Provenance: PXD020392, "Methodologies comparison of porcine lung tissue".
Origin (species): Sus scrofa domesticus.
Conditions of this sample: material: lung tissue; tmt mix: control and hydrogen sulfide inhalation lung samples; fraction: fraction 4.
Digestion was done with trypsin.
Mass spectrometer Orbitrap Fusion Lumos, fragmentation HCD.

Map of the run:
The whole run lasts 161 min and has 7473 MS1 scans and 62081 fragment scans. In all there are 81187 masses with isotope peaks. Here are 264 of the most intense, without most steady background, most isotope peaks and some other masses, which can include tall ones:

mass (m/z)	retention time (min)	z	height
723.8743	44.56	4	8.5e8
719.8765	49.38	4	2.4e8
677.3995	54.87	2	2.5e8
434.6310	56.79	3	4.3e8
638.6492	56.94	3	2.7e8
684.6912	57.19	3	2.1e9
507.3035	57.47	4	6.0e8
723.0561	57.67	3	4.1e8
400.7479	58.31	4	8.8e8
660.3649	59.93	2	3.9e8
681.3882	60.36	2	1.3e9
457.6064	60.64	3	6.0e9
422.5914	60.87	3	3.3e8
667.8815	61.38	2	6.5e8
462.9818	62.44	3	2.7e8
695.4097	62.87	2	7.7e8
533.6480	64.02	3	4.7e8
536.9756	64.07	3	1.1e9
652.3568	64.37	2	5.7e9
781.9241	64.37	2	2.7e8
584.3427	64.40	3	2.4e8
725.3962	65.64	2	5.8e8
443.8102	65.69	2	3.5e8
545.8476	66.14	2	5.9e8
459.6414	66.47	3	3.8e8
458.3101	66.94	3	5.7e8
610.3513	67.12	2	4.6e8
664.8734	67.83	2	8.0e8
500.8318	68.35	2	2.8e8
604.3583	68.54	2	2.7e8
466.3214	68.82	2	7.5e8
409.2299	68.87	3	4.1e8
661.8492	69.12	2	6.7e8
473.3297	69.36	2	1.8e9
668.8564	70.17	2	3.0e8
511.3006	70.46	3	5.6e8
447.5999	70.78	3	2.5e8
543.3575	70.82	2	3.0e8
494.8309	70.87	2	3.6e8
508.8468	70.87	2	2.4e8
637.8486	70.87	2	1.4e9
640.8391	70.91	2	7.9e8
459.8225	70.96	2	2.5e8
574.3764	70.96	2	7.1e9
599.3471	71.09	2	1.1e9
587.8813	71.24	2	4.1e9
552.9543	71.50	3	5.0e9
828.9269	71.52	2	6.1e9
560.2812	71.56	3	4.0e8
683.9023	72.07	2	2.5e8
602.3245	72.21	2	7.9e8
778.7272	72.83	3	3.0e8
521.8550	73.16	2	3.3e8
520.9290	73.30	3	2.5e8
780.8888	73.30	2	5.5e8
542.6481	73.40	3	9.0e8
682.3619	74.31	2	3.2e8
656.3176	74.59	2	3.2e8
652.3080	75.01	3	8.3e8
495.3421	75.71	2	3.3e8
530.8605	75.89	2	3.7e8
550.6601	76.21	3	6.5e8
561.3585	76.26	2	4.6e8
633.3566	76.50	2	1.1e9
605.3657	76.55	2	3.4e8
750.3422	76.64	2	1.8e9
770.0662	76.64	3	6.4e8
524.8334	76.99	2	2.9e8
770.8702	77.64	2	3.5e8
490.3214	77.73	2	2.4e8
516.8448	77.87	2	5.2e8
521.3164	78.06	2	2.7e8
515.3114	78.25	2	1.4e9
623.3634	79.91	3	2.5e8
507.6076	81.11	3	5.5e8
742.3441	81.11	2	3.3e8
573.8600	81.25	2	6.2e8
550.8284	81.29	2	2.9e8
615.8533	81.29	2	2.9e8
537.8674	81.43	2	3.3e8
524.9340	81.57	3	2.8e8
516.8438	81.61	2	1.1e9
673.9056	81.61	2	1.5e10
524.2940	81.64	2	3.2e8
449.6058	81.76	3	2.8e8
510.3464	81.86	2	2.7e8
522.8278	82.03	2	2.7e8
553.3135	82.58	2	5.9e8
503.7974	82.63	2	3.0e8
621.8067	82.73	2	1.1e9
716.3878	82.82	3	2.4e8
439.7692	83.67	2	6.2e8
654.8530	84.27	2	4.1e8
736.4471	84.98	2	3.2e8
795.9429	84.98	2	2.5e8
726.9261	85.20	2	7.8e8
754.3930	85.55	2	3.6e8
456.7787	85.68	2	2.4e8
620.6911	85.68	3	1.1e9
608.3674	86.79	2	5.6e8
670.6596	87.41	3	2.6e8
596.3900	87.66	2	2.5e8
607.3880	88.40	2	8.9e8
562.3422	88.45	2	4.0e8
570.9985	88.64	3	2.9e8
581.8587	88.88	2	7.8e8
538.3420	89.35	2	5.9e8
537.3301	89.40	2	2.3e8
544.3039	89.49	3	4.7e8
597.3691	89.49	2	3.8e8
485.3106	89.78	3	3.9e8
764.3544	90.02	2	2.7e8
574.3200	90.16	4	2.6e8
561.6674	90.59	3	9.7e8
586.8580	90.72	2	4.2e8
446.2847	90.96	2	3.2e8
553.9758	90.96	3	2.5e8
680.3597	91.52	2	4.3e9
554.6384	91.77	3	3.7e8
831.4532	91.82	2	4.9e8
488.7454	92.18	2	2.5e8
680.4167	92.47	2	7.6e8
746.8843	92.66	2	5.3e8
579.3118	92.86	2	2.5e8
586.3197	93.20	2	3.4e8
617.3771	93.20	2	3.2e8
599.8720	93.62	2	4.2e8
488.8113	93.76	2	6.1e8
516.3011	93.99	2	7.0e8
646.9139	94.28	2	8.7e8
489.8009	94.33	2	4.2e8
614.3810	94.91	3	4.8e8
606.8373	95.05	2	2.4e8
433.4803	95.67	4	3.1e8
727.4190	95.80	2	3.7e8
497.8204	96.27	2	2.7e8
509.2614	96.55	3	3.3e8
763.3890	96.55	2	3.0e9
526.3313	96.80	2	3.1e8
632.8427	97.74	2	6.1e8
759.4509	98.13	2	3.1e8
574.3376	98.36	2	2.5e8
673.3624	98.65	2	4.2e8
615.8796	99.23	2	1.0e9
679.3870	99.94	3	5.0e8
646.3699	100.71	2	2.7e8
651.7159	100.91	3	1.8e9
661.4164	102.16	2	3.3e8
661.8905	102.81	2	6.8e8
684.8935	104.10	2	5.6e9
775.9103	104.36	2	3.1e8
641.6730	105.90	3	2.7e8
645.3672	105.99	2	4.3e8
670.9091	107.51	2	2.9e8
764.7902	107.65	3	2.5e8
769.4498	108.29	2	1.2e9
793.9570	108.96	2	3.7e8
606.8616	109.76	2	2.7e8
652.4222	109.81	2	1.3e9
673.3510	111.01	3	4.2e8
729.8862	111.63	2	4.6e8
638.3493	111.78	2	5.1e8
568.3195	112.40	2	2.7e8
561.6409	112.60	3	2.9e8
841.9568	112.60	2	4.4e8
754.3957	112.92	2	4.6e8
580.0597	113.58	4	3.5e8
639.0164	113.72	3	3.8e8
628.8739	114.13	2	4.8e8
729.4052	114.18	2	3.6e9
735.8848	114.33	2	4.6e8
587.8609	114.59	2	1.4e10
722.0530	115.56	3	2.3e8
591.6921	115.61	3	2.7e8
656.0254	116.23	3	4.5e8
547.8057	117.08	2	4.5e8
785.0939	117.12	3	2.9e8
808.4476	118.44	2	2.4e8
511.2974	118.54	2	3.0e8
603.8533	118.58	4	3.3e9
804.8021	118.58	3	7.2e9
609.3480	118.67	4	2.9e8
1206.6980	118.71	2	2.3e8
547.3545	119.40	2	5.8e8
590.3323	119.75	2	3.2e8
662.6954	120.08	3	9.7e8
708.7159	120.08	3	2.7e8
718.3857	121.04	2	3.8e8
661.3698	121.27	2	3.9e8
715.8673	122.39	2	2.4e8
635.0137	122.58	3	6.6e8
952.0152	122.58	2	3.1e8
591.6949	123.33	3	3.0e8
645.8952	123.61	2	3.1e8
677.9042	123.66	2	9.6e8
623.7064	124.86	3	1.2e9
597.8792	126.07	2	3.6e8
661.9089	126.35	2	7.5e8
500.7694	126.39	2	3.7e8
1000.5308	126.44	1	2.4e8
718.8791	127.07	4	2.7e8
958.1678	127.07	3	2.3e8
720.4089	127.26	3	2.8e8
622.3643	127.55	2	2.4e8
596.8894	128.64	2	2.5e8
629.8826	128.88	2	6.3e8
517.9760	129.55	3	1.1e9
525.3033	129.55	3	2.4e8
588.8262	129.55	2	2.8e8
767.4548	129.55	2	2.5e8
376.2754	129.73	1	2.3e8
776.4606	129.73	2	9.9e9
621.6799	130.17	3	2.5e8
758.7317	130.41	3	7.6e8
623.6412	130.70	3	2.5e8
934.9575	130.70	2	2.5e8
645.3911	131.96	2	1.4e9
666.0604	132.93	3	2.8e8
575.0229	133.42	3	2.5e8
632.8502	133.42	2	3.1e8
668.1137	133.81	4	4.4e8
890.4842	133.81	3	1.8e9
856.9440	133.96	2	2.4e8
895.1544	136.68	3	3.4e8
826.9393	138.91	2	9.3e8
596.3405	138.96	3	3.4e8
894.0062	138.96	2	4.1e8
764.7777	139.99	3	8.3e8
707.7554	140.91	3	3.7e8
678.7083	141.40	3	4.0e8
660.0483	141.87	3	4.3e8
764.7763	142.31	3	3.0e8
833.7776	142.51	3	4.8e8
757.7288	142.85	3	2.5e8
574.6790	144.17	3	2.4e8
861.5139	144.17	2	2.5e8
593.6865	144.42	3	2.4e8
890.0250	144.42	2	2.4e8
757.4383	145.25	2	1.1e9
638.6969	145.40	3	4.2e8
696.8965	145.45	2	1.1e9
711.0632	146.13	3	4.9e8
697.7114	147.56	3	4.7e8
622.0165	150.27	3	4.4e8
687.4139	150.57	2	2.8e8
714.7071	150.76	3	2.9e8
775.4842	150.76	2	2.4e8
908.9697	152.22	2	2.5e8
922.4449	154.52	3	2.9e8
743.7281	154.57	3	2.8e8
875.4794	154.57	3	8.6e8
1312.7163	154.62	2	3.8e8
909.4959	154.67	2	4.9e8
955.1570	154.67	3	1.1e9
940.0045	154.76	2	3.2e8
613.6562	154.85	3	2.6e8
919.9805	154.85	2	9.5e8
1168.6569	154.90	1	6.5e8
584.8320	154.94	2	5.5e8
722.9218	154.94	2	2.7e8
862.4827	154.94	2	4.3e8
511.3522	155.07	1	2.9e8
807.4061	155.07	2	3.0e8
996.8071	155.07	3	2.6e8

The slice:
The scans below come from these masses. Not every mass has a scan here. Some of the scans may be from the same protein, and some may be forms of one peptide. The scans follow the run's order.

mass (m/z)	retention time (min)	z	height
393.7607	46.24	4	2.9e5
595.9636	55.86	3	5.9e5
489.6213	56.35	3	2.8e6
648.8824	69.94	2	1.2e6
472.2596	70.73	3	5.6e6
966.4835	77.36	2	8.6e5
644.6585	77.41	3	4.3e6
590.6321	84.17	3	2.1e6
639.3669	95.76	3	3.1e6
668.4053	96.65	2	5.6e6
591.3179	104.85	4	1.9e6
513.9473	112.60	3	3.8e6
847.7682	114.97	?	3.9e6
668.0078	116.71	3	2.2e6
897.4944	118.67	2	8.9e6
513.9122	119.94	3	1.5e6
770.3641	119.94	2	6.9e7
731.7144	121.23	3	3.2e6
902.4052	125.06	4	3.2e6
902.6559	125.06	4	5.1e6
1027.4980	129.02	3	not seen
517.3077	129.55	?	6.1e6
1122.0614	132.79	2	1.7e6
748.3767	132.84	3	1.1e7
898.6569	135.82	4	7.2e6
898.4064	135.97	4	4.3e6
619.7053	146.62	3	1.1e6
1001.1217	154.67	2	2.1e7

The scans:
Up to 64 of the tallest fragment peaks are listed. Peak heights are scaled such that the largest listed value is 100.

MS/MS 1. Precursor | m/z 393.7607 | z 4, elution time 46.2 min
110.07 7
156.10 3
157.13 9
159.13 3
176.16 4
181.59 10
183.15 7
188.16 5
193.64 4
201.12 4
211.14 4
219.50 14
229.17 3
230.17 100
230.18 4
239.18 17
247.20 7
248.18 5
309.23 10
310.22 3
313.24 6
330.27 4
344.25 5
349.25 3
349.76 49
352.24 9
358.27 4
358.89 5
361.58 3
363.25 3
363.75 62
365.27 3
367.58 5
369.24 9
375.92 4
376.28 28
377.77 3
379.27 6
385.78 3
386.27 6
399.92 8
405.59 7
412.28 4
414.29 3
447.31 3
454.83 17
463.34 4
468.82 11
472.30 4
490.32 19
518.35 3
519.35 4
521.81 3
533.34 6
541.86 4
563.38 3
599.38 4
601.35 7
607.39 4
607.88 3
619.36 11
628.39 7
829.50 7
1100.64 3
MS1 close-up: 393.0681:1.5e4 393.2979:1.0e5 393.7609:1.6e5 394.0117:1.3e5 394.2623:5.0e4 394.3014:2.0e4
Fragment annotation: 376.28 y1+ | 490.32 y2+ | 619.36 y3+ | 829.50 y5+ | 386.27 b1+ | 193.64 b1++ | 541.86 b5++ | 361.58 b5+++ | 601.35 y3-H2O+ | 363.75 b2-NH3++ | 412.28 b3-NH3++ | 468.82 b4-NH3++ | 533.34 b5-NH3++ | 230.17 tag ion
Sequences that fit:
* (tmt)-RK(tmt)PLENK(tmt) (99%)
Source protein: Dehydrogenase/reductase SDR family member 4 (DHRS4, Q8WNV7)

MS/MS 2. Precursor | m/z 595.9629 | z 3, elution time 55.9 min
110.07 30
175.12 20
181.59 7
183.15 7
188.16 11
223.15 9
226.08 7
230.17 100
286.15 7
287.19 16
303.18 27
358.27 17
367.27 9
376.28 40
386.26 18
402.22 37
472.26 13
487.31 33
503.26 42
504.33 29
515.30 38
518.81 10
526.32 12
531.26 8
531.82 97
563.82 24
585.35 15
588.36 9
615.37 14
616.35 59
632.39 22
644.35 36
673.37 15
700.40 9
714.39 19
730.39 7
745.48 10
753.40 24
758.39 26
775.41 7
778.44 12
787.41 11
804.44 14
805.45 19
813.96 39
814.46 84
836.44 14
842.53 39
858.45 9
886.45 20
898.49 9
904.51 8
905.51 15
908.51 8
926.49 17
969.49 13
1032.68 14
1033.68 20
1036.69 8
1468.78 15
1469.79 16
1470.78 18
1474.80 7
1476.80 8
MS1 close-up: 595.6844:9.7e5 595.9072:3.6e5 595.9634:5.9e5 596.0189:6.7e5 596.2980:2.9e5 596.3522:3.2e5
Fragment annotation: 175.12 y1+ | 303.18 y2+ | 503.26 y4+ | 616.35 y5+ | 753.40 y6+ | 287.19 b1+ | 402.22 b2+ | 515.30 b3+ | 644.35 b4+ | 758.39 b5+ | 886.45 b6+ | 286.15 y2-NH3+ | 836.44 y7-CH4SO+ | 969.49 b7-CH4SO+ | 487.31 a3+ | 730.39 a5+ | 858.45 a6+ | 110.07 immonium H | 230.17 tag ion
Sequences that fit:
* (tmt)-GDLENQM(ox)HIAEQR (99%)
Source protein: E3 ubiquitin-protein ligase ARIH2 (ARIH2, A0A4X1SZT7)
Probable second peptide in the scan: (tmt)-GVTEGNRPLQQK(tmt), 3+, precursor 595.68. Ions: 376.28 y1+ | 386.26 b2+ | 504.33 y2+ | 632.39 y3+ | 673.37 b5+ | 745.48 y4+ | 787.41 b6+ | 842.53 y5+

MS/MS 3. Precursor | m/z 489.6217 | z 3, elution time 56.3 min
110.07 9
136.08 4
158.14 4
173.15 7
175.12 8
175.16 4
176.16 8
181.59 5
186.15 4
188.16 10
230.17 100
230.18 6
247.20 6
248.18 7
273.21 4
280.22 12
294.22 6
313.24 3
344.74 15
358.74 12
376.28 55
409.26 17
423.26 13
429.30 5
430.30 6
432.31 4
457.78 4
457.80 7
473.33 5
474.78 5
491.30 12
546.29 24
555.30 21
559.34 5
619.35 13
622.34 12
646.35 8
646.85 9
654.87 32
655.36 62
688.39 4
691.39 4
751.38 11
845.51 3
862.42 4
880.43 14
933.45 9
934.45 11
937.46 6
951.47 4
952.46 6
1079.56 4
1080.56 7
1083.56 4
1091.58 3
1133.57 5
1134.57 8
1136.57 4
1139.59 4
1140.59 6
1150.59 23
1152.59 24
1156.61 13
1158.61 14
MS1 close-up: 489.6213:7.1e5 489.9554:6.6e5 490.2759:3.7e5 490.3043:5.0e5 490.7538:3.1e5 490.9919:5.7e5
Fragment annotation: no assignments
Sequences that fit: not identified

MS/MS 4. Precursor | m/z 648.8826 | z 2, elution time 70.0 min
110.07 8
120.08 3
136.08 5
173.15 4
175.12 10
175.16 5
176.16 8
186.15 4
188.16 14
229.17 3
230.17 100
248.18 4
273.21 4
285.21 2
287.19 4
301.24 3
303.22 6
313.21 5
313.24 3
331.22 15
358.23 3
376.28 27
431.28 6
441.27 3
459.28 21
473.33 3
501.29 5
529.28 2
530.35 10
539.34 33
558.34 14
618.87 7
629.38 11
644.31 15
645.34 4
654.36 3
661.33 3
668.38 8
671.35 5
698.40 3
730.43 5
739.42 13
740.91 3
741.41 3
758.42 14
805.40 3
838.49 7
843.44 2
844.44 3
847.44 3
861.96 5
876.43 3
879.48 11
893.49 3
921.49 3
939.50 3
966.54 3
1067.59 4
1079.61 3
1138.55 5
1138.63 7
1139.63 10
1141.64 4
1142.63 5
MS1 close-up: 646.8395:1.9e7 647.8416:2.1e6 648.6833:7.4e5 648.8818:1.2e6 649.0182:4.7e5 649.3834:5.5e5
Fragment annotation: 376.28 y1+ | 539.34 y2+ | 668.38 y3+ | 739.42 y4+ | 838.49 y5+ | 966.54 y6+ | 331.22 b1+ | 459.28 b2+ | 558.34 b3+ | 629.38 b4+ | 758.42 b5+ | 921.49 b6+ | 441.27 b2-H2O+ | 303.22 a1+ | 431.28 a2+ | 530.35 a3+ | 730.43 a5+ | 893.49 a6+ | 136.08 immonium Y | 230.17 tag ion
Sequences that fit:
* (tmt)-TQVAEYK(tmt) (99%)
Source protein: Golgi integral membrane protein 4 (GOLIM4, A0A8D0R9U3)

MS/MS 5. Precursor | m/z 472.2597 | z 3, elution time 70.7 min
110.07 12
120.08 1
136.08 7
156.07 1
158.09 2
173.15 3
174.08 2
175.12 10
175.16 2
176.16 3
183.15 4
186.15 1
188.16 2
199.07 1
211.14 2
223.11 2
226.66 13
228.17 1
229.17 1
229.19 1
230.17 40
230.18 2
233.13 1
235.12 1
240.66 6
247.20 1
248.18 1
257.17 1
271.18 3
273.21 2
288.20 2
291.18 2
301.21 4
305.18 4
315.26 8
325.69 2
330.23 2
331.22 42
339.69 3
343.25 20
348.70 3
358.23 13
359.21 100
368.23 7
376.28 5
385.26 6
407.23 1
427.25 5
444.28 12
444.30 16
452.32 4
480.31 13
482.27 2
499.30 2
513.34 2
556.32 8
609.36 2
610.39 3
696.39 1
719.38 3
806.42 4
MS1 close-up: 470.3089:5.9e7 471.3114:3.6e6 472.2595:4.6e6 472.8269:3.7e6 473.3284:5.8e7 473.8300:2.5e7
Fragment annotation: 175.12 y1+ | 288.20 y2+ | 385.26 y3+ | 499.30 y4+ | 556.32 y5+ | 719.38 y6+ | 806.42 y7+ | 343.25 b1+ | 480.31 b2+ | 240.66 b2++ | 609.36 b3+ | 305.18 b3++ | 696.39 b4+ | 348.70 b4++ | 158.09 y1-NH3+ | 271.18 y2-NH3+ | 368.23 y3-NH3+ | 482.27 y4-NH3+ | 339.69 b4-H2O++ | 315.26 a1+ | 452.32 a2+ | 110.07 immonium H | 136.08 immonium Y | 230.17 tag ion
Sequences that fit:
* (tmt)-LHESYGNPLR (99%)
Source protein: YEATS domain-containing protein 4 (YEATS4, A0A4X1W4I9)

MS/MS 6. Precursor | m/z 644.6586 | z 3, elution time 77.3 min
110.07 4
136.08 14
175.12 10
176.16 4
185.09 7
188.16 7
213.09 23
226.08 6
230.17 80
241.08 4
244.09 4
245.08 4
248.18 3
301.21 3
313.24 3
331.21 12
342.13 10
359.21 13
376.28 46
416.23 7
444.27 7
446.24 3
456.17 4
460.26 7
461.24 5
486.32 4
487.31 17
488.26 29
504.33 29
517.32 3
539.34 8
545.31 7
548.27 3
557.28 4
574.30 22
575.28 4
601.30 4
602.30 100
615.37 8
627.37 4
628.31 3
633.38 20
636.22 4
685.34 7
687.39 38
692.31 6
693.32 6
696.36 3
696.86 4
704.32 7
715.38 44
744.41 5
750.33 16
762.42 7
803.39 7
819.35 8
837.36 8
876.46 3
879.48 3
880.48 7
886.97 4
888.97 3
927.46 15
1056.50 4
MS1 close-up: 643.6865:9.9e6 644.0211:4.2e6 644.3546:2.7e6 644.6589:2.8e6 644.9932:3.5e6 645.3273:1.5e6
Fragment annotation: 376.28 y1+ | 504.33 y2+ | 633.38 y3+ | 762.42 y4+ | 876.46 y5+ | 359.21 b1+ | 488.26 b2+ | 602.30 b3+ | 715.38 b4+ | 927.46 b6+ | 1056.50 b7+ | 486.32 y2-H2O+ | 487.31 y2-NH3+ | 615.37 y3-H2O+ | 744.41 y4-H2O+ | 460.26 a2+ | 574.30 a3+ | 687.39 a4+ | 185.09 internal PD-CO | 213.09 internal PD | 226.08 internal EN-H2O | 244.09 internal EN | 245.08 internal DE | 342.13 internal PDE | 456.17 internal PDEN | 230.17 tag ion
Sequences that fit:
* (tmt)-EENLPDENEEQK(tmt) (99%)
Source protein: Golgi integral membrane protein 4 (GOLIM4, A0A8D0R9U3)
Probable second peptide in the scan: (tmt)-AC(cam)SSDSYEVEEDGVR, 3+, precursor 644.62. Ions: 175.12 y1+ | 331.21 y3+ | 446.24 y4+ | 461.24 b2+ | 548.27 b3+ | 575.28 y5+ | 704.32 y6+ | 750.33 b5+ | 803.39 y7+ | 837.36 b6+

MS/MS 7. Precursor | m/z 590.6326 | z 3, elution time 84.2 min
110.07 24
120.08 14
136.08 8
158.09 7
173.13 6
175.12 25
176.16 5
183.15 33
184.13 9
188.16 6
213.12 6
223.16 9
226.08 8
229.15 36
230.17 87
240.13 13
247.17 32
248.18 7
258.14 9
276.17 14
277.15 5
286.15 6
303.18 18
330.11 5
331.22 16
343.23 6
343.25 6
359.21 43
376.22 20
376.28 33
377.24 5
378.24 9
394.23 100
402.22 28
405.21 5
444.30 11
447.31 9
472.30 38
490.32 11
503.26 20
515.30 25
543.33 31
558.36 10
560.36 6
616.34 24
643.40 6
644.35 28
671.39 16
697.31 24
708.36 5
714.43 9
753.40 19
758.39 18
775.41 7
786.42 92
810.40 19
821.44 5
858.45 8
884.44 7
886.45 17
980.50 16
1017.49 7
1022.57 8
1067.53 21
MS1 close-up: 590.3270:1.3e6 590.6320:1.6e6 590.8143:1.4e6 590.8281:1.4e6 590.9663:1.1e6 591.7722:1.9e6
Against scan 2, the neutral mass is about 15.99 Da lighter. Shared peaks include scan 2's b4+, b5+, b6+, y1+, y2+, y4+, y5+ and y6+.
Fragment annotation: 175.12 y1+ | 303.18 y2+ | 503.26 y4+ | 616.34 y5+ | 753.40 y6+ | 884.44 y7+ | 402.22 b2+ | 515.30 b3+ | 644.35 b4+ | 758.39 b5+ | 886.45 b6+ | 1017.49 b7+ | 158.09 y1-NH3+ | 286.15 y2-NH3+ | 858.45 a6+ | 110.07 immonium H | 230.17 tag ion
Sequences that fit:
* (tmt)-GDLENQMHIAEQR (99%)
Source protein: E3 ubiquitin-protein ligase ARIH2 (ARIH2, A0A4X1SZT7)

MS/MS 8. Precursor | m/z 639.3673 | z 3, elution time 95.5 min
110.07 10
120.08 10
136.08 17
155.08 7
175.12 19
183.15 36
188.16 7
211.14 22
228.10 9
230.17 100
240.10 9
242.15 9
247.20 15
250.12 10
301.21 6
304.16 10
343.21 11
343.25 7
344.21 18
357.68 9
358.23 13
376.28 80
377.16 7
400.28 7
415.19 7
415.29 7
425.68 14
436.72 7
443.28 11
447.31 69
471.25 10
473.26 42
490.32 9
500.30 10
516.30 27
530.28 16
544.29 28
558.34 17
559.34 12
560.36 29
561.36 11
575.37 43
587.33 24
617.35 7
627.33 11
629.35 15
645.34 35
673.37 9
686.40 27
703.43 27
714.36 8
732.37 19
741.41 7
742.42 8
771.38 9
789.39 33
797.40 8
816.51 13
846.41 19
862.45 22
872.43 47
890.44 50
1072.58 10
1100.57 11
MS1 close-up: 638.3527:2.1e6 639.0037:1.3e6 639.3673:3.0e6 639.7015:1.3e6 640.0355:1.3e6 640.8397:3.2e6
Fragment annotation: 376.28 y1+ | 447.31 y2+ | 575.37 y3+ | 703.43 y4+ | 816.51 y5+ | 358.23 b1+ | 473.26 b2+ | 544.29 b3+ | 645.34 b4+ | 732.37 b5+ | 789.39 b6+ | 890.44 b7+ | 1100.57 b9+ | 558.34 y3-NH3+ | 686.40 y4-NH3+ | 627.33 b4-H2O+ | 714.36 b5-H2O+ | 771.38 b6-H2O+ | 872.43 b7-H2O+ | 516.30 a3+ | 617.35 a4+ | 862.45 a7+ | 1072.58 a9+ | 183.15 internal PL-CO | 211.14 internal PL | 242.15 internal LQ | 230.17 tag ion
Sequences that fit:
* (tmt)-QDATSGTPLLQQAK(tmt) (99%)
Source protein: Piezo type mechanosensitive ion channel component 1 (Er blood group) (PIEZO1, A0A4X1TAL4)

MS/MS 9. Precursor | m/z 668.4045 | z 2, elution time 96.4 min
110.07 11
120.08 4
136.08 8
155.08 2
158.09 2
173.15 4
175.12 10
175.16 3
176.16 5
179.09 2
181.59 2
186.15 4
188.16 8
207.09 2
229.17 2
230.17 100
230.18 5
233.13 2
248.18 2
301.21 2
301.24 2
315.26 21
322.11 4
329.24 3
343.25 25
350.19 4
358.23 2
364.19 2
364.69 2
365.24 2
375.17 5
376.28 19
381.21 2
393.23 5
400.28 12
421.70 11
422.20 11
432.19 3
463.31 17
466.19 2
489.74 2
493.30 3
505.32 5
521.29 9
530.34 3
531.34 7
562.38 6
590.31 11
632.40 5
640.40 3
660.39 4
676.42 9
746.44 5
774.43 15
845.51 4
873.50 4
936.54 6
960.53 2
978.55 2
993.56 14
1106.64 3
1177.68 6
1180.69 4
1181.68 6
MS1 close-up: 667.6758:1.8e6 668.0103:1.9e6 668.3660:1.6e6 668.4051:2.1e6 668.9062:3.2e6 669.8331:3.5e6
Fragment annotation: 376.28 y1+ | 463.31 y2+ | 562.38 y3+ | 676.42 y4+ | 936.54 y6+ | 993.56 y7+ | 343.25 b1+ | 400.28 b2+ | 660.39 b4+ | 774.43 b5+ | 873.50 b6+ | 960.53 b7+ | 315.26 a1+ | 632.40 a4+ | 746.44 a5+ | 845.51 a6+ | 375.17 internal PYN | 432.19 internal GPYN | 136.08 immonium Y | 230.17 tag ion
Sequences that fit:
* (tmt)-LGPYNVSK(tmt) (99%)
Source protein: Dehydrogenase/reductase SDR family member 4 (DHRS4, Q8WNV7)

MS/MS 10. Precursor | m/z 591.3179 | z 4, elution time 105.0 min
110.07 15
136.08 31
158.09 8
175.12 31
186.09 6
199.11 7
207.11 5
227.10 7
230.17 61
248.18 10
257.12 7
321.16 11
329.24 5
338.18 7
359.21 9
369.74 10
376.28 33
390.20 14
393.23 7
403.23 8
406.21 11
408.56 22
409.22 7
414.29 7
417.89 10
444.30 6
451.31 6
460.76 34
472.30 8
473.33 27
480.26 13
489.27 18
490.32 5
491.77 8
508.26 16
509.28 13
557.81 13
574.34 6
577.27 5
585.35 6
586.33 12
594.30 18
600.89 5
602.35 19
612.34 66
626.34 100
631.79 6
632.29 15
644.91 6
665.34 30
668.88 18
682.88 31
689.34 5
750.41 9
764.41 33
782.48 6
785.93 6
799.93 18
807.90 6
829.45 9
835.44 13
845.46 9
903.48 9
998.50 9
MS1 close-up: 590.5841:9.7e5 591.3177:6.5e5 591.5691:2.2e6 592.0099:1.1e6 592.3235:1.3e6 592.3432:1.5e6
Fragment annotation: 175.12 y1+ | 338.18 y2+ | 409.22 y3+ | 480.26 y4+ | 594.30 y5+ | 665.34 y6+ | 835.44 y8+ | 998.50 y9+ | 359.21 b1+ | 472.30 b2+ | 764.41 b4+ | 460.76 b5++ | 509.28 b6++ | 557.81 b7++ | 626.34 b8++ | 417.89 b8+++ | 682.88 b9++ | 799.93 b11++ | 158.09 y1-NH3+ | 321.16 y2-NH3+ | 577.27 y5-NH3+ | 903.48 b5-NH3+ | 444.30 a2+ | 186.09 internal AN | 257.12 internal ANA | 110.07 immonium H | 136.08 immonium Y | 230.17 tag ion
Sequences that fit:
* (tmt)-ELYERPPHLYAVANAAYR (99%)
Source protein: Unconventional myosin-Ig (A0A480T9A1)

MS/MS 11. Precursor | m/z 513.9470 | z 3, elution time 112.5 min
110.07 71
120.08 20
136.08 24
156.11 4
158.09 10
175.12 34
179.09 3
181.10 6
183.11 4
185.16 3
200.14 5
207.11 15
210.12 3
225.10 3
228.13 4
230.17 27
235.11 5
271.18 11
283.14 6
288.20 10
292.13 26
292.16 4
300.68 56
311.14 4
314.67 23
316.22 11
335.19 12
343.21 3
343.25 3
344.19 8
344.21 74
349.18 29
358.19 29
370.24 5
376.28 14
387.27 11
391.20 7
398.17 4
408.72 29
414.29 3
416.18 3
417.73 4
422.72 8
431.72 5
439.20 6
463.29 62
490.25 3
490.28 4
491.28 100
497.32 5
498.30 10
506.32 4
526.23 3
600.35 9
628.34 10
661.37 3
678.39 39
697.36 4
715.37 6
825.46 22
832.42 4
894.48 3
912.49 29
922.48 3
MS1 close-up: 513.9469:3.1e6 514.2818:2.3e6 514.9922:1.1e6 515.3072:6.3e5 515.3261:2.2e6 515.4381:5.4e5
Fragment annotation: 175.12 y1+ | 288.20 y2+ | 387.27 y3+ | 678.39 y5+ | 825.46 y6+ | 912.49 y7+ | 344.21 b1+ | 491.28 b2+ | 628.34 b3+ | 314.67 b3++ | 715.37 b4+ | 358.19 b4++ | 431.72 b5++ | 158.09 y1-NH3+ | 271.18 y2-NH3+ | 370.24 y3-NH3+ | 497.32 y4-H2O+ | 498.30 y4-NH3+ | 661.37 y5-NH3+ | 894.48 y7-H2O+ | 697.36 b4-H2O+ | 349.18 b4-H2O++ | 422.72 b5-H2O++ | 316.22 a1+ | 463.29 a2+ | 600.35 a3+ | 200.14 internal QV-CO | 207.11 internal SF-CO | 225.10 internal HS | 228.13 internal QV | 235.11 internal SF | 283.14 internal FY-CO | 292.13 internal YQ | 311.14 internal FY | 391.20 internal YQV | 398.17 internal SFY | 439.20 internal FYQ | 526.23 internal SFYQ | 110.07 immonium H | 120.08 immonium F | 136.08 immonium Y | 230.17 tag ion
Sequences that fit:
* (tmt)-NFHSFYQVLR (99%)
Source protein: a variant or close relative of Unconventional myosin-Ig (A0A480T9A1)

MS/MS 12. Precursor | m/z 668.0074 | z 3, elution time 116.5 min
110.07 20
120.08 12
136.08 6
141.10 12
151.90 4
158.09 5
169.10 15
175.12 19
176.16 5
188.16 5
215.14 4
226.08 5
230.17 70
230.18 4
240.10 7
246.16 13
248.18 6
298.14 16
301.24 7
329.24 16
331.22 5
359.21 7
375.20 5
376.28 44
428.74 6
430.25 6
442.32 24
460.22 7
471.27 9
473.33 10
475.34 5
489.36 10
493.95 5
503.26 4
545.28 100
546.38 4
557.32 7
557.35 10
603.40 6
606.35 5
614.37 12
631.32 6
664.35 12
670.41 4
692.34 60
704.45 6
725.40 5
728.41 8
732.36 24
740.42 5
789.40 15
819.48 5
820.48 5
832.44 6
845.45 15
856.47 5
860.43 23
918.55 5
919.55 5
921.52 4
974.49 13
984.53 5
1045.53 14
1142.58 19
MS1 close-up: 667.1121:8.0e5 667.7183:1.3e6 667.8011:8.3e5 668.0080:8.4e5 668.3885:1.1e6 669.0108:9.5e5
Fragment annotation: 175.12 y1+ | 246.16 y2+ | 375.20 y3+ | 503.26 y4+ | 631.32 y5+ | 732.36 y6+ | 845.45 y7+ | 974.49 y8+ | 1045.53 y9+ | 1142.58 y10+ | 359.21 b1+ | 430.25 b2+ | 545.28 b3+ | 692.34 b4+ | 789.40 b5+ | 860.43 b6+ | 158.09 y1-NH3+ | 331.22 a1+ | 664.35 a4+ | 832.44 a6+ | 141.10 internal PA-CO | 169.10 internal PA | 215.14 internal LT | 298.14 internal PAE | 120.08 immonium F | 230.17 tag ion
Sequences that fit:
* (tmt)-EADFPAPAELTQQEAR (99%)
Source protein: Golgi integral membrane protein 4 (GOLIM4, A0A8D0R9U3)

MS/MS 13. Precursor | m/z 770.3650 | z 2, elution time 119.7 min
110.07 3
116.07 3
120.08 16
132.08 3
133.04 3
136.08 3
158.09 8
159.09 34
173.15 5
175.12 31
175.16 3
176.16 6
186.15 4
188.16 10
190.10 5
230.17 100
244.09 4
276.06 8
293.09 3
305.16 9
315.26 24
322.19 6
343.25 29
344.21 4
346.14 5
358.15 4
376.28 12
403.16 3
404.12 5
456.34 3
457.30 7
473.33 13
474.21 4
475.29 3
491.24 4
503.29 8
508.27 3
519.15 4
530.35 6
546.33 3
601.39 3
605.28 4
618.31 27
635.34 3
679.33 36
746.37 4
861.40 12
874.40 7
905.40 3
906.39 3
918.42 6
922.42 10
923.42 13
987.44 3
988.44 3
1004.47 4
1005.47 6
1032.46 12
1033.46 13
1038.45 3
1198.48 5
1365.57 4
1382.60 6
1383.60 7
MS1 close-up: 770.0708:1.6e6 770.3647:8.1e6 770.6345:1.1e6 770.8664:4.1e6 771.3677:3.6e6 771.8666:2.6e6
Fragment annotation: 175.12 y1+ | 322.19 y2+ | 508.27 y3+ | 679.33 y5+ | 922.42 y7+ | 343.25 b1+ | 503.29 b2+ | 618.31 b3+ | 746.37 b4+ | 861.40 b5+ | 918.42 b6+ | 1032.46 b7+ | 158.09 y1-NH3+ | 305.16 y2-NH3+ | 491.24 y3-NH3+ | 605.28 y4-NH3+ | 905.40 y7-NH3+ | 315.26 a1+ | 475.29 a2+ | 1004.47 a7+ | 244.09 internal DQ | 276.06 internal C(cam)D | 358.15 internal GNW | 404.12 internal C(cam)DQ | 519.15 internal C(cam)DQD | 120.08 immonium F | 133.04 immonium C(cam) | 159.09 immonium W | 230.17 tag ion | 1033.46 b7+ isotope
Sequences that fit:
* (tmt)-IC(cam)DQDGNWFR (99%)
Source protein: Calcitonin gene-related peptide type 1 receptor (CALCRL, Q8WN93)

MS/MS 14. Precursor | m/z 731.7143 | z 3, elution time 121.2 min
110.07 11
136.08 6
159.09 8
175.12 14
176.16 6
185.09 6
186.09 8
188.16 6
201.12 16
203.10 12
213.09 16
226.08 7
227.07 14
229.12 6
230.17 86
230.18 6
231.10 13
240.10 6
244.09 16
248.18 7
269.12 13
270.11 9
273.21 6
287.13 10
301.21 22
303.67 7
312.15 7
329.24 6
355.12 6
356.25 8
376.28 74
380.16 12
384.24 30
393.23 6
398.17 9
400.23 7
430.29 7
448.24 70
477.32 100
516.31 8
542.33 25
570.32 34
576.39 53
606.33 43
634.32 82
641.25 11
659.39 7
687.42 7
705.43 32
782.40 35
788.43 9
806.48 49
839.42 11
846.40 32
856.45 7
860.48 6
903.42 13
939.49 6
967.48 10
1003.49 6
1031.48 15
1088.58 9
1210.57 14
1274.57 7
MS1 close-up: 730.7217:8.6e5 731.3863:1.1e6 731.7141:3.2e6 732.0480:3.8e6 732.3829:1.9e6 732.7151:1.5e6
Fragment annotation: 376.28 y1+ | 477.32 y2+ | 576.39 y3+ | 705.43 y4+ | 806.48 y5+ | 301.21 b1+ | 448.24 b2+ | 634.32 b3+ | 846.40 b5+ | 903.42 b6+ | 1031.48 b7+ | 1274.57 b9+ | 687.42 y4-H2O+ | 384.24 b2-CH4SO+ | 570.32 b3-CH4SO+ | 782.40 b5-CH4SO+ | 839.42 b6-CH4SO+ | 967.48 b7-CH4SO+ | 1210.57 b9-CH4SO+ | 273.21 a1+ | 606.33 a3+ | 1003.49 a7+ | 185.09 internal PD-CO | 186.09 internal GQ | 201.12 internal VT | 203.10 internal TE-CO | 213.09 internal PD | 229.12 internal DI | 231.10 internal TE | 244.09 internal QD | 270.11 internal PDG | 398.17 internal PDGQ | 641.25 internal PDGQQD | 159.09 immonium W | 230.17 tag ion
Sequences that fit:
* (tmt)-AM(ox)WPDGQQDITEVTK(tmt) (99%)
Source protein: Unconventional myosin-Ig (A0A480T9A1)

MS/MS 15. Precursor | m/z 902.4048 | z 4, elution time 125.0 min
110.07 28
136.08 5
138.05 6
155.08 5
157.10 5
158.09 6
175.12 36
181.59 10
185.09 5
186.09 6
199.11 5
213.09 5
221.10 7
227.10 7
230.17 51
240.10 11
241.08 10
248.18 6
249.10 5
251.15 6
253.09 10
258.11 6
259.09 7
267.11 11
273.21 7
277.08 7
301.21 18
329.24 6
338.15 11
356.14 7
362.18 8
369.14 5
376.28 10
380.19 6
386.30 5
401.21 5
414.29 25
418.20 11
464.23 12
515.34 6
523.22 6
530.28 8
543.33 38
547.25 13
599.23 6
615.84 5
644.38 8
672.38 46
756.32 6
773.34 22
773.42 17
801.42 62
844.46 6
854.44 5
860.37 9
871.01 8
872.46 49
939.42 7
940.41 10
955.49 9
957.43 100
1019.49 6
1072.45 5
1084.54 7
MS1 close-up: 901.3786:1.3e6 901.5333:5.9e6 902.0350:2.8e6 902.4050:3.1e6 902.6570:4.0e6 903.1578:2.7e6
Fragment annotation: 175.12 y1+ | 418.20 y3+ | 547.25 y4+ | 773.34 y6+ | 860.37 y7+ | 957.43 y8+ | 1072.45 y9+ | 301.21 b1+ | 414.29 b2+ | 543.33 b3+ | 672.38 b4+ | 801.42 b5+ | 872.46 b6+ | 1019.49 b7+ | 158.09 y1-NH3+ | 756.32 y6-NH3+ | 939.42 y8-H2O+ | 854.44 b6-H2O+ | 955.49 b7-CH4SO+ | 1084.54 b8-CH4SO+ | 273.21 a1+ | 386.30 a2+ | 515.34 a3+ | 644.38 a4+ | 773.42 a5+ | 844.46 a6+ | 157.10 internal VG | 185.09 internal PS | 186.09 internal GQ | 199.11 internal PE-CO | 213.09 internal DP | 227.10 internal PE | 240.10 internal EQ-H2O | 241.08 internal EE-H2O | 249.10 internal EH-H2O | 251.15 internal HL | 253.09 internal HD | 258.11 internal EQ | 259.09 internal EE | 267.11 internal EH | 277.08 internal M(ox)E | 338.15 internal AEH | 356.14 internal PEE | 362.18 internal EHL-H2O | 380.19 internal EHL | 599.23 internal PEEQD | 110.07 immonium H | 230.17 tag ion
Sequences that fit:
* (tmt)-ALEEEAM(ox)EQVGQAEHLEEEHDPSPEEQDR (99%)
Source protein: Golgi integral membrane protein 4 (GOLIM4, A0A8D0R9U3)

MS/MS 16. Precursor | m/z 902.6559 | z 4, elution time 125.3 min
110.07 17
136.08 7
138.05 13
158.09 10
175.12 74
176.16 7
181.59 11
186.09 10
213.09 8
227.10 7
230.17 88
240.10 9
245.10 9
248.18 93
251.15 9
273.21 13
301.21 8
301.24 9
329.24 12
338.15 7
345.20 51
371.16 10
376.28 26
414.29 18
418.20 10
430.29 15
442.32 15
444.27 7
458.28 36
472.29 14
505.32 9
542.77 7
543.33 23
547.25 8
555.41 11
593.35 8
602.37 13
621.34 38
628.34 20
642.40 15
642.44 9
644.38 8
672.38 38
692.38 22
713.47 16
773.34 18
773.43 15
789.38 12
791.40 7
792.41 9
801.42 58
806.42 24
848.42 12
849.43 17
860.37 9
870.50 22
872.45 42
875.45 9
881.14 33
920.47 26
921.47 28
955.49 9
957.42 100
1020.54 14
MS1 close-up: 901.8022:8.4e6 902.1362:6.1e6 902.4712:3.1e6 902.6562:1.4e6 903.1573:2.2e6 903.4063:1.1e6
Fragment annotation: 175.12 y1+ | 418.20 y3+ | 547.25 y4+ | 773.34 y6+ | 860.37 y7+ | 957.42 y8+ | 301.21 b1+ | 414.29 b2+ | 543.33 b3+ | 672.38 b4+ | 801.42 b5+ | 872.45 b6+ | 158.09 y1-NH3+ | 955.49 b7-CH4SO+ | 273.21 a1+ | 644.38 a4+ | 773.43 a5+ | 338.15 internal AEH | 110.07 immonium H | 230.17 tag ion
Sequences that fit:
* (tmt)-ALEEEAM(ox)EQVGQAEHLEEEHDPSPEEQDR selected as M+1 (90%)
Source protein: Golgi integral membrane protein 4 (GOLIM4, A0A8D0R9U3)

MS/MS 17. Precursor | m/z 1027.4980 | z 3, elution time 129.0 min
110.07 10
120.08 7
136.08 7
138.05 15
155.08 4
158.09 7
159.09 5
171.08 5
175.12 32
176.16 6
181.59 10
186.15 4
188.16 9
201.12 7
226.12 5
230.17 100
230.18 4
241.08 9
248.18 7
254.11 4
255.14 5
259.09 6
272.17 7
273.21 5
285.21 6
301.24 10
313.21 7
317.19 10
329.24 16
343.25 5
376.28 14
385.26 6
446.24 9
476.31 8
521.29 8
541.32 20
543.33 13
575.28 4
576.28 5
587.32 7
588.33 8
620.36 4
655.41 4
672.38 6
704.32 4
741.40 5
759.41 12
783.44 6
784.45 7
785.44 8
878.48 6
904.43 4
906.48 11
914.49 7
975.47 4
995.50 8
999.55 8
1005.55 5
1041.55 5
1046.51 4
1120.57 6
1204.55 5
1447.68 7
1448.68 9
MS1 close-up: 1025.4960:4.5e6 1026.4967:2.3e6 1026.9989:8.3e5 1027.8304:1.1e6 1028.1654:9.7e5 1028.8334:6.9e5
Fragment annotation: 175.12 y1+ | 272.17 y2+ | 385.26 y3+ | 904.43 y8+ | 975.47 y9+ | 1046.51 y10+ | 329.24 b1+ | 543.33 b3+ | 672.38 b4+ | 759.41 b5+ | 906.48 b6+ | 1005.55 b7+ | 1120.57 b8+ | 158.09 y1-NH3+ | 255.14 y2-NH3+ | 741.40 b5-H2O+ | 301.24 a1+ | 878.48 a6+ | 120.08 immonium F | 230.17 tag ion
Sequences that fit:
* (tmt)-VVDESFVDTSPTGPSSAEAASSSEELPR (90%)
Source protein: DNA-directed RNA polymerase subunit (A0A481D5Z9)

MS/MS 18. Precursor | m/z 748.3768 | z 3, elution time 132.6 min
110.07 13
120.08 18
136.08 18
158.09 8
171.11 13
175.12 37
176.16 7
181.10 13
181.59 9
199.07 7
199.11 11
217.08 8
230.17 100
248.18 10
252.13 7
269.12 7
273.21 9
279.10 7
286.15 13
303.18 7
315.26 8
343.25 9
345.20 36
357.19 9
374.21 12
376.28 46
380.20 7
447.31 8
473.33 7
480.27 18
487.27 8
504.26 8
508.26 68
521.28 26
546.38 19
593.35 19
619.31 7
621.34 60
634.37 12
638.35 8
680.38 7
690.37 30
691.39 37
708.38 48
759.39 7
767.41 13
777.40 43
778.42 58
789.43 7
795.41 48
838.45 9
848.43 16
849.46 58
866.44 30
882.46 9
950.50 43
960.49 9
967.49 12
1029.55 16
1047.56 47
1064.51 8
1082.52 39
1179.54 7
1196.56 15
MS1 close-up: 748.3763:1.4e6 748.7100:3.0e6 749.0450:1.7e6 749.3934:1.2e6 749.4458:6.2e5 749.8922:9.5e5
Fragment annotation: 175.12 y1+ | 303.18 y2+ | 374.21 y3+ | 521.28 y4+ | 634.37 y5+ | 691.39 y6+ | 778.42 y7+ | 849.46 y8+ | 950.50 y9+ | 1047.56 y10+ | 345.20 b1+ | 508.26 b2+ | 621.34 b3+ | 708.38 b4+ | 795.41 b5+ | 866.44 b6+ | 967.49 b7+ | 1082.52 b8+ | 1196.56 b9+ | 158.09 y1-NH3+ | 286.15 y2-NH3+ | 357.19 y3-NH3+ | 504.26 y4-NH3+ | 1029.55 y10-H2O+ | 690.37 b4-H2O+ | 777.40 b5-H2O+ | 848.43 b6-H2O+ | 1064.51 b8-H2O+ | 1179.54 b9-NH3+ | 480.27 a2+ | 593.35 a3+ | 680.38 a4+ | 767.41 a5+ | 838.45 a6+ | 171.11 internal GL | 181.10 internal PT-H2O | 199.07 internal TD-H2O | 199.11 internal PT | 217.08 internal TD | 120.08 immonium F | 136.08 immonium Y | 230.17 tag ion
Sequences that fit:
* (tmt)-DYLSSATDNPTASGLFAQR (99%)
Source protein: Unconventional myosin-Ig (A0A480T9A1)

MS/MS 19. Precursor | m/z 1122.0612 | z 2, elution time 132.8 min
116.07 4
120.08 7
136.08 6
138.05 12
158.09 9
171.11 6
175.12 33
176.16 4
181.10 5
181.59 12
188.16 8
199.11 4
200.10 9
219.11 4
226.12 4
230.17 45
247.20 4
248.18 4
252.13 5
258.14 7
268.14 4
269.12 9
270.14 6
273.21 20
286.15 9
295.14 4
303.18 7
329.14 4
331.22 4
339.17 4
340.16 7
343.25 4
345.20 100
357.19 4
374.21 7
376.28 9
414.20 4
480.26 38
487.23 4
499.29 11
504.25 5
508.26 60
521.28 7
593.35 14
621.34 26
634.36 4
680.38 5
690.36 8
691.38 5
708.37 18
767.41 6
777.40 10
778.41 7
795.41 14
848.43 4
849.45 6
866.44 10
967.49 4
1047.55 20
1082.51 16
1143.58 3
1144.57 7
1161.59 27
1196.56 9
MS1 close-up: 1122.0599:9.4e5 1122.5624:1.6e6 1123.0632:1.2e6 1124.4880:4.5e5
The same neutral mass as scan 18, in a different charge state and at about the same time. Shared peaks include scan 18's y2+, y3+, y4+, y5+, y6+, y7+, y8+ and y10+.
Fragment annotation: 175.12 y1+ | 303.18 y2+ | 374.21 y3+ | 521.28 y4+ | 634.36 y5+ | 691.38 y6+ | 778.41 y7+ | 849.45 y8+ | 1047.55 y10+ | 1161.59 y11+ | 345.20 b1+ | 508.26 b2+ | 621.34 b3+ | 708.37 b4+ | 795.41 b5+ | 866.44 b6+ | 967.49 b7+ | 1082.51 b8+ | 1196.56 b9+ | 158.09 y1-NH3+ | 286.15 y2-NH3+ | 357.19 y3-NH3+ | 504.25 y4-NH3+ | 1143.58 y11-H2O+ | 1144.57 y11-NH3+ | 690.36 b4-H2O+ | 777.40 b5-H2O+ | 848.43 b6-H2O+ | 480.26 a2+ | 593.35 a3+ | 680.38 a4+ | 767.41 a5+ | 171.11 internal GL | 181.10 internal PT-H2O | 199.11 internal PT | 200.10 internal AQ | 219.11 internal FA | 252.13 internal PTA-H2O | 258.14 internal SGL | 270.14 internal PTA | 414.20 internal PTASG | 120.08 immonium F | 136.08 immonium Y | 230.17 tag ion
Sequences that fit:
* (tmt)-DYLSSATDNPTASGLFAQR (99%)
Source protein: Unconventional myosin-Ig (A0A480T9A1)

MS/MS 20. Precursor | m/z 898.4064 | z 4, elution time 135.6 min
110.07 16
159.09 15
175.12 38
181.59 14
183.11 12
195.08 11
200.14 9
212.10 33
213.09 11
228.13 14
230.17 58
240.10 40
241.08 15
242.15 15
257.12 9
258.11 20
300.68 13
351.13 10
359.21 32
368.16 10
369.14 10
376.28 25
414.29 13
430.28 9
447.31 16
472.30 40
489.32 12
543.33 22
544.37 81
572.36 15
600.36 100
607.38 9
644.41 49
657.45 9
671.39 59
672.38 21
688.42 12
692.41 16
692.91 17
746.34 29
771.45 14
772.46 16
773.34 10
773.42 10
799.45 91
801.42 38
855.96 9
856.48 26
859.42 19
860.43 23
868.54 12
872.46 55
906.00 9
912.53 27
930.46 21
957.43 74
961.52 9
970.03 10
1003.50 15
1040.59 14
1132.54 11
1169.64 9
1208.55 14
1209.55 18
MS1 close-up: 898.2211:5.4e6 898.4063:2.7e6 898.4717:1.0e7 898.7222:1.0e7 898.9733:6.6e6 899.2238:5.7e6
Relative to scan 15, the neutral mass is about 15.99 Da lighter. The peaks in common include that scan's b2+, b3+, b4+, b5+, b6+, y1+, y6+ and y8+. Shifted by that mass: that scan's b7+ to 1003.50.
Fragment annotation: 175.12 y1+ | 773.34 y6+ | 957.43 y8+ | 414.29 b2+ | 543.33 b3+ | 672.38 b4+ | 801.42 b5+ | 872.46 b6+ | 1003.50 b7+ | 1132.54 b8+ | 773.42 a5+ | 257.12 internal GQA | 110.07 immonium H | 230.17 tag ion
Sequences that fit:
* (tmt)-ALEEEAMEQVGQAEHLEEEHDPSPEEQDR (90%)
Source protein: Golgi integral membrane protein 4 (GOLIM4, A0A8D0R9U3)
Probable second peptide in the scan: (tmt)-ELQAQLQEQQVQVEM(ox)DM(ox)SK(tmt)PDLTAALR, 4+, precursor 898.22. Ions: 430.28 y4+ | 472.30 b2+ | 600.36 b3+ | 644.41 y6+ | 671.39 b4+ | 799.45 b5+ | 856.48 y8+ | 912.53 b6+ | 1040.59 b7+ | 1169.64 b8+

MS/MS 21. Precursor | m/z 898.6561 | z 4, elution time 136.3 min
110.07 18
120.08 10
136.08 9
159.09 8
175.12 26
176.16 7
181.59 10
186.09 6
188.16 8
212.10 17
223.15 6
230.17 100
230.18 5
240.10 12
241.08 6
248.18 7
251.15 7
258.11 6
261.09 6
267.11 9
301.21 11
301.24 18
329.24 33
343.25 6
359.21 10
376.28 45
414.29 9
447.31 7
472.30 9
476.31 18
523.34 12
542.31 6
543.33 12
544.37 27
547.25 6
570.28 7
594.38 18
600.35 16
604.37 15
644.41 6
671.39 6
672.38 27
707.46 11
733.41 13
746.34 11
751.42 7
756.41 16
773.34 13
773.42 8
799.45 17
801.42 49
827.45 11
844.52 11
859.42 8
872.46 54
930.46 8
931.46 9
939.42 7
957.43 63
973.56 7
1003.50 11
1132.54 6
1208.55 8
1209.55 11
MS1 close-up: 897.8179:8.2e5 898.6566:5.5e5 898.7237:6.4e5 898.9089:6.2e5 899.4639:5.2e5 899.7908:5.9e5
Fragment annotation: 175.12 y1+ | 547.25 y4+ | 773.34 y6+ | 957.43 y8+ | 301.21 b1+ | 414.29 b2+ | 543.33 b3+ | 672.38 b4+ | 801.42 b5+ | 872.46 b6+ | 1003.50 b7+ | 1132.54 b8+ | 939.42 y8-H2O+ | 773.42 a5+ | 110.07 immonium H | 230.17 tag ion
Sequences that fit:
* (tmt)-ALEEEAMEQVGQAEHLEEEHDPSPEEQDR selected as M+1 (90%)
Source protein: Golgi integral membrane protein 4 (GOLIM4, A0A8D0R9U3)

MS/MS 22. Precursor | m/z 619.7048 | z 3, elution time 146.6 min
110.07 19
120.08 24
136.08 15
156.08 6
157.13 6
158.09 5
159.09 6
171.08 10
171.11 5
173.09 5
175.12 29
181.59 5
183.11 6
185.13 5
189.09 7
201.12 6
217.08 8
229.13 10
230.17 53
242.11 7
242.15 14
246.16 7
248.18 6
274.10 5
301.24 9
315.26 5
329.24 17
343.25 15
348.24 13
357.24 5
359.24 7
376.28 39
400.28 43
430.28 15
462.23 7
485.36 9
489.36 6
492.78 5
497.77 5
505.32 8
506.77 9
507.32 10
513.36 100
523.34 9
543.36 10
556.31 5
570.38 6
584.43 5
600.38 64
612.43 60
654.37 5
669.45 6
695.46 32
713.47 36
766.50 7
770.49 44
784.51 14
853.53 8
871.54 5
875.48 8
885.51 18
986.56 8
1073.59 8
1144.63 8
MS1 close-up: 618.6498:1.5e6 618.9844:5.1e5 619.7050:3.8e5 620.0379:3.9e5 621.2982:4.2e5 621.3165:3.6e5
Fragment annotation: 175.12 y1+ | 246.16 y2+ | 359.24 y3+ | 430.28 y4+ | 543.36 y5+ | 600.38 y6+ | 770.49 y8+ | 885.51 y9+ | 986.56 y10+ | 1073.59 y11+ | 329.24 b1+ | 400.28 b2+ | 513.36 b3+ | 612.43 b4+ | 713.47 b5+ | 784.51 b6+ | 871.54 b7+ | 1144.63 b10+ | 158.09 y1-NH3+ | 229.13 y2-NH3+ | 695.46 b5-H2O+ | 766.50 b6-H2O+ | 853.53 b7-H2O+ | 301.24 a1+ | 485.36 a3+ | 584.43 a4+ | 157.13 internal AL-CO | 171.08 internal ST-H2O | 171.11 internal GI | 173.09 internal TA | 183.11 internal VT-H2O | 185.13 internal AL | 189.09 internal ST | 201.12 internal VT | 217.08 internal TD | 242.15 internal GLA | 274.10 internal TDG | 230.17 tag ion
Sequences that fit:
* (tmt)-VALVTASTDGIGLAIAR (99%)
Source protein: Dehydrogenase/reductase SDR family member 4 (DHRS4, Q8WNV7)

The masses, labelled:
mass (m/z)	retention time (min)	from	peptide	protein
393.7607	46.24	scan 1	(tmt)-RK(tmt)PLENK(tmt)	DHRS4
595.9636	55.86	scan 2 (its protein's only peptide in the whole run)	(tmt)-GDLENQM(ox)HIAEQR	ARIH2 (rests on one peptide)
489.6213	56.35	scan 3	not assigned	-
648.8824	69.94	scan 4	(tmt)-TQVAEYK(tmt)	GOLIM4
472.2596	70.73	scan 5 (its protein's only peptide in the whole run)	(tmt)-LHESYGNPLR	YEATS4 (rests on one peptide)
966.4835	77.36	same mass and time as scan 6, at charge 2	(tmt)-EENLPDENEEQK(tmt)	GOLIM4
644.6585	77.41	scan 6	(tmt)-EENLPDENEEQK(tmt)	GOLIM4
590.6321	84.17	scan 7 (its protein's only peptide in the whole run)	(tmt)-GDLENQMHIAEQR	ARIH2 (rests on one peptide)
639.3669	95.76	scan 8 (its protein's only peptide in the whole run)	(tmt)-QDATSGTPLLQQAK(tmt)	PIEZO1 (rests on one peptide)
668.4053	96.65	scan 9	(tmt)-LGPYNVSK(tmt)	DHRS4
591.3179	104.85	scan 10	(tmt)-ELYERPPHLYAVANAAYR	Unconventional myosin-Ig (A0A480T9A1)
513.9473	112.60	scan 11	(tmt)-NFHSFYQVLR	a variant or close relative of Unconventional myosin-Ig (A0A480T9A1)
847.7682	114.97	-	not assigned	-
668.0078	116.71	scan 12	(tmt)-EADFPAPAELTQQEAR	GOLIM4
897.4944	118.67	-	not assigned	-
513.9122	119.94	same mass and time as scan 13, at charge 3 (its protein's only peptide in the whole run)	(tmt)-IC(cam)DQDGNWFR	CALCRL (rests on one peptide)
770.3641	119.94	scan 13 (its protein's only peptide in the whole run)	(tmt)-IC(cam)DQDGNWFR	CALCRL (rests on one peptide)
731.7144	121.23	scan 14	(tmt)-AM(ox)WPDGQQDITEVTK(tmt)	Unconventional myosin-Ig (A0A480T9A1)
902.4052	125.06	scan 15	(tmt)-ALEEEAM(ox)EQVGQAEHLEEEHDPSPEEQDR	GOLIM4
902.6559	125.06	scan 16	(tmt)-ALEEEAM(ox)EQVGQAEHLEEEHDPSPEEQDR selected as M+1	GOLIM4
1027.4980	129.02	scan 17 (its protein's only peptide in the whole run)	(tmt)-VVDESFVDTSPTGPSSAEAASSSEELPR	DNA-directed RNA polymerase subunit (A0A481D5Z9) (rests on one peptide)
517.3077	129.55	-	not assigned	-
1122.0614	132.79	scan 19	(tmt)-DYLSSATDNPTASGLFAQR	Unconventional myosin-Ig (A0A480T9A1)
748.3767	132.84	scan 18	(tmt)-DYLSSATDNPTASGLFAQR	Unconventional myosin-Ig (A0A480T9A1)
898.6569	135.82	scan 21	(tmt)-ALEEEAMEQVGQAEHLEEEHDPSPEEQDR selected as M+1	GOLIM4
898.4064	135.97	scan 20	(tmt)-ALEEEAMEQVGQAEHLEEEHDPSPEEQDR	GOLIM4
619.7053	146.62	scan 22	(tmt)-VALVTASTDGIGLAIAR	DHRS4
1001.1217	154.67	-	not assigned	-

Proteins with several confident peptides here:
- Scans 1, 9 and 22: 3 peptides of Dehydrogenase/reductase SDR family member 4 (DHRS4, Q8WNV7). These scans cover residues 28-51 and 180-187 of its 279 residues.
- Scans 4, 6, 12, 15, 16, 20 and 21: 4 peptides of Golgi integral membrane protein 4 (GOLIM4, A0A8D0R9U3). These scans cover residues 229-235, 311-326, 342-370 and 585-596 of its 711 residues.
- Scans 10, 11, 14, 18 and 19: 4 peptides of Unconventional myosin-Ig (A0A480T9A1) or of its close relatives.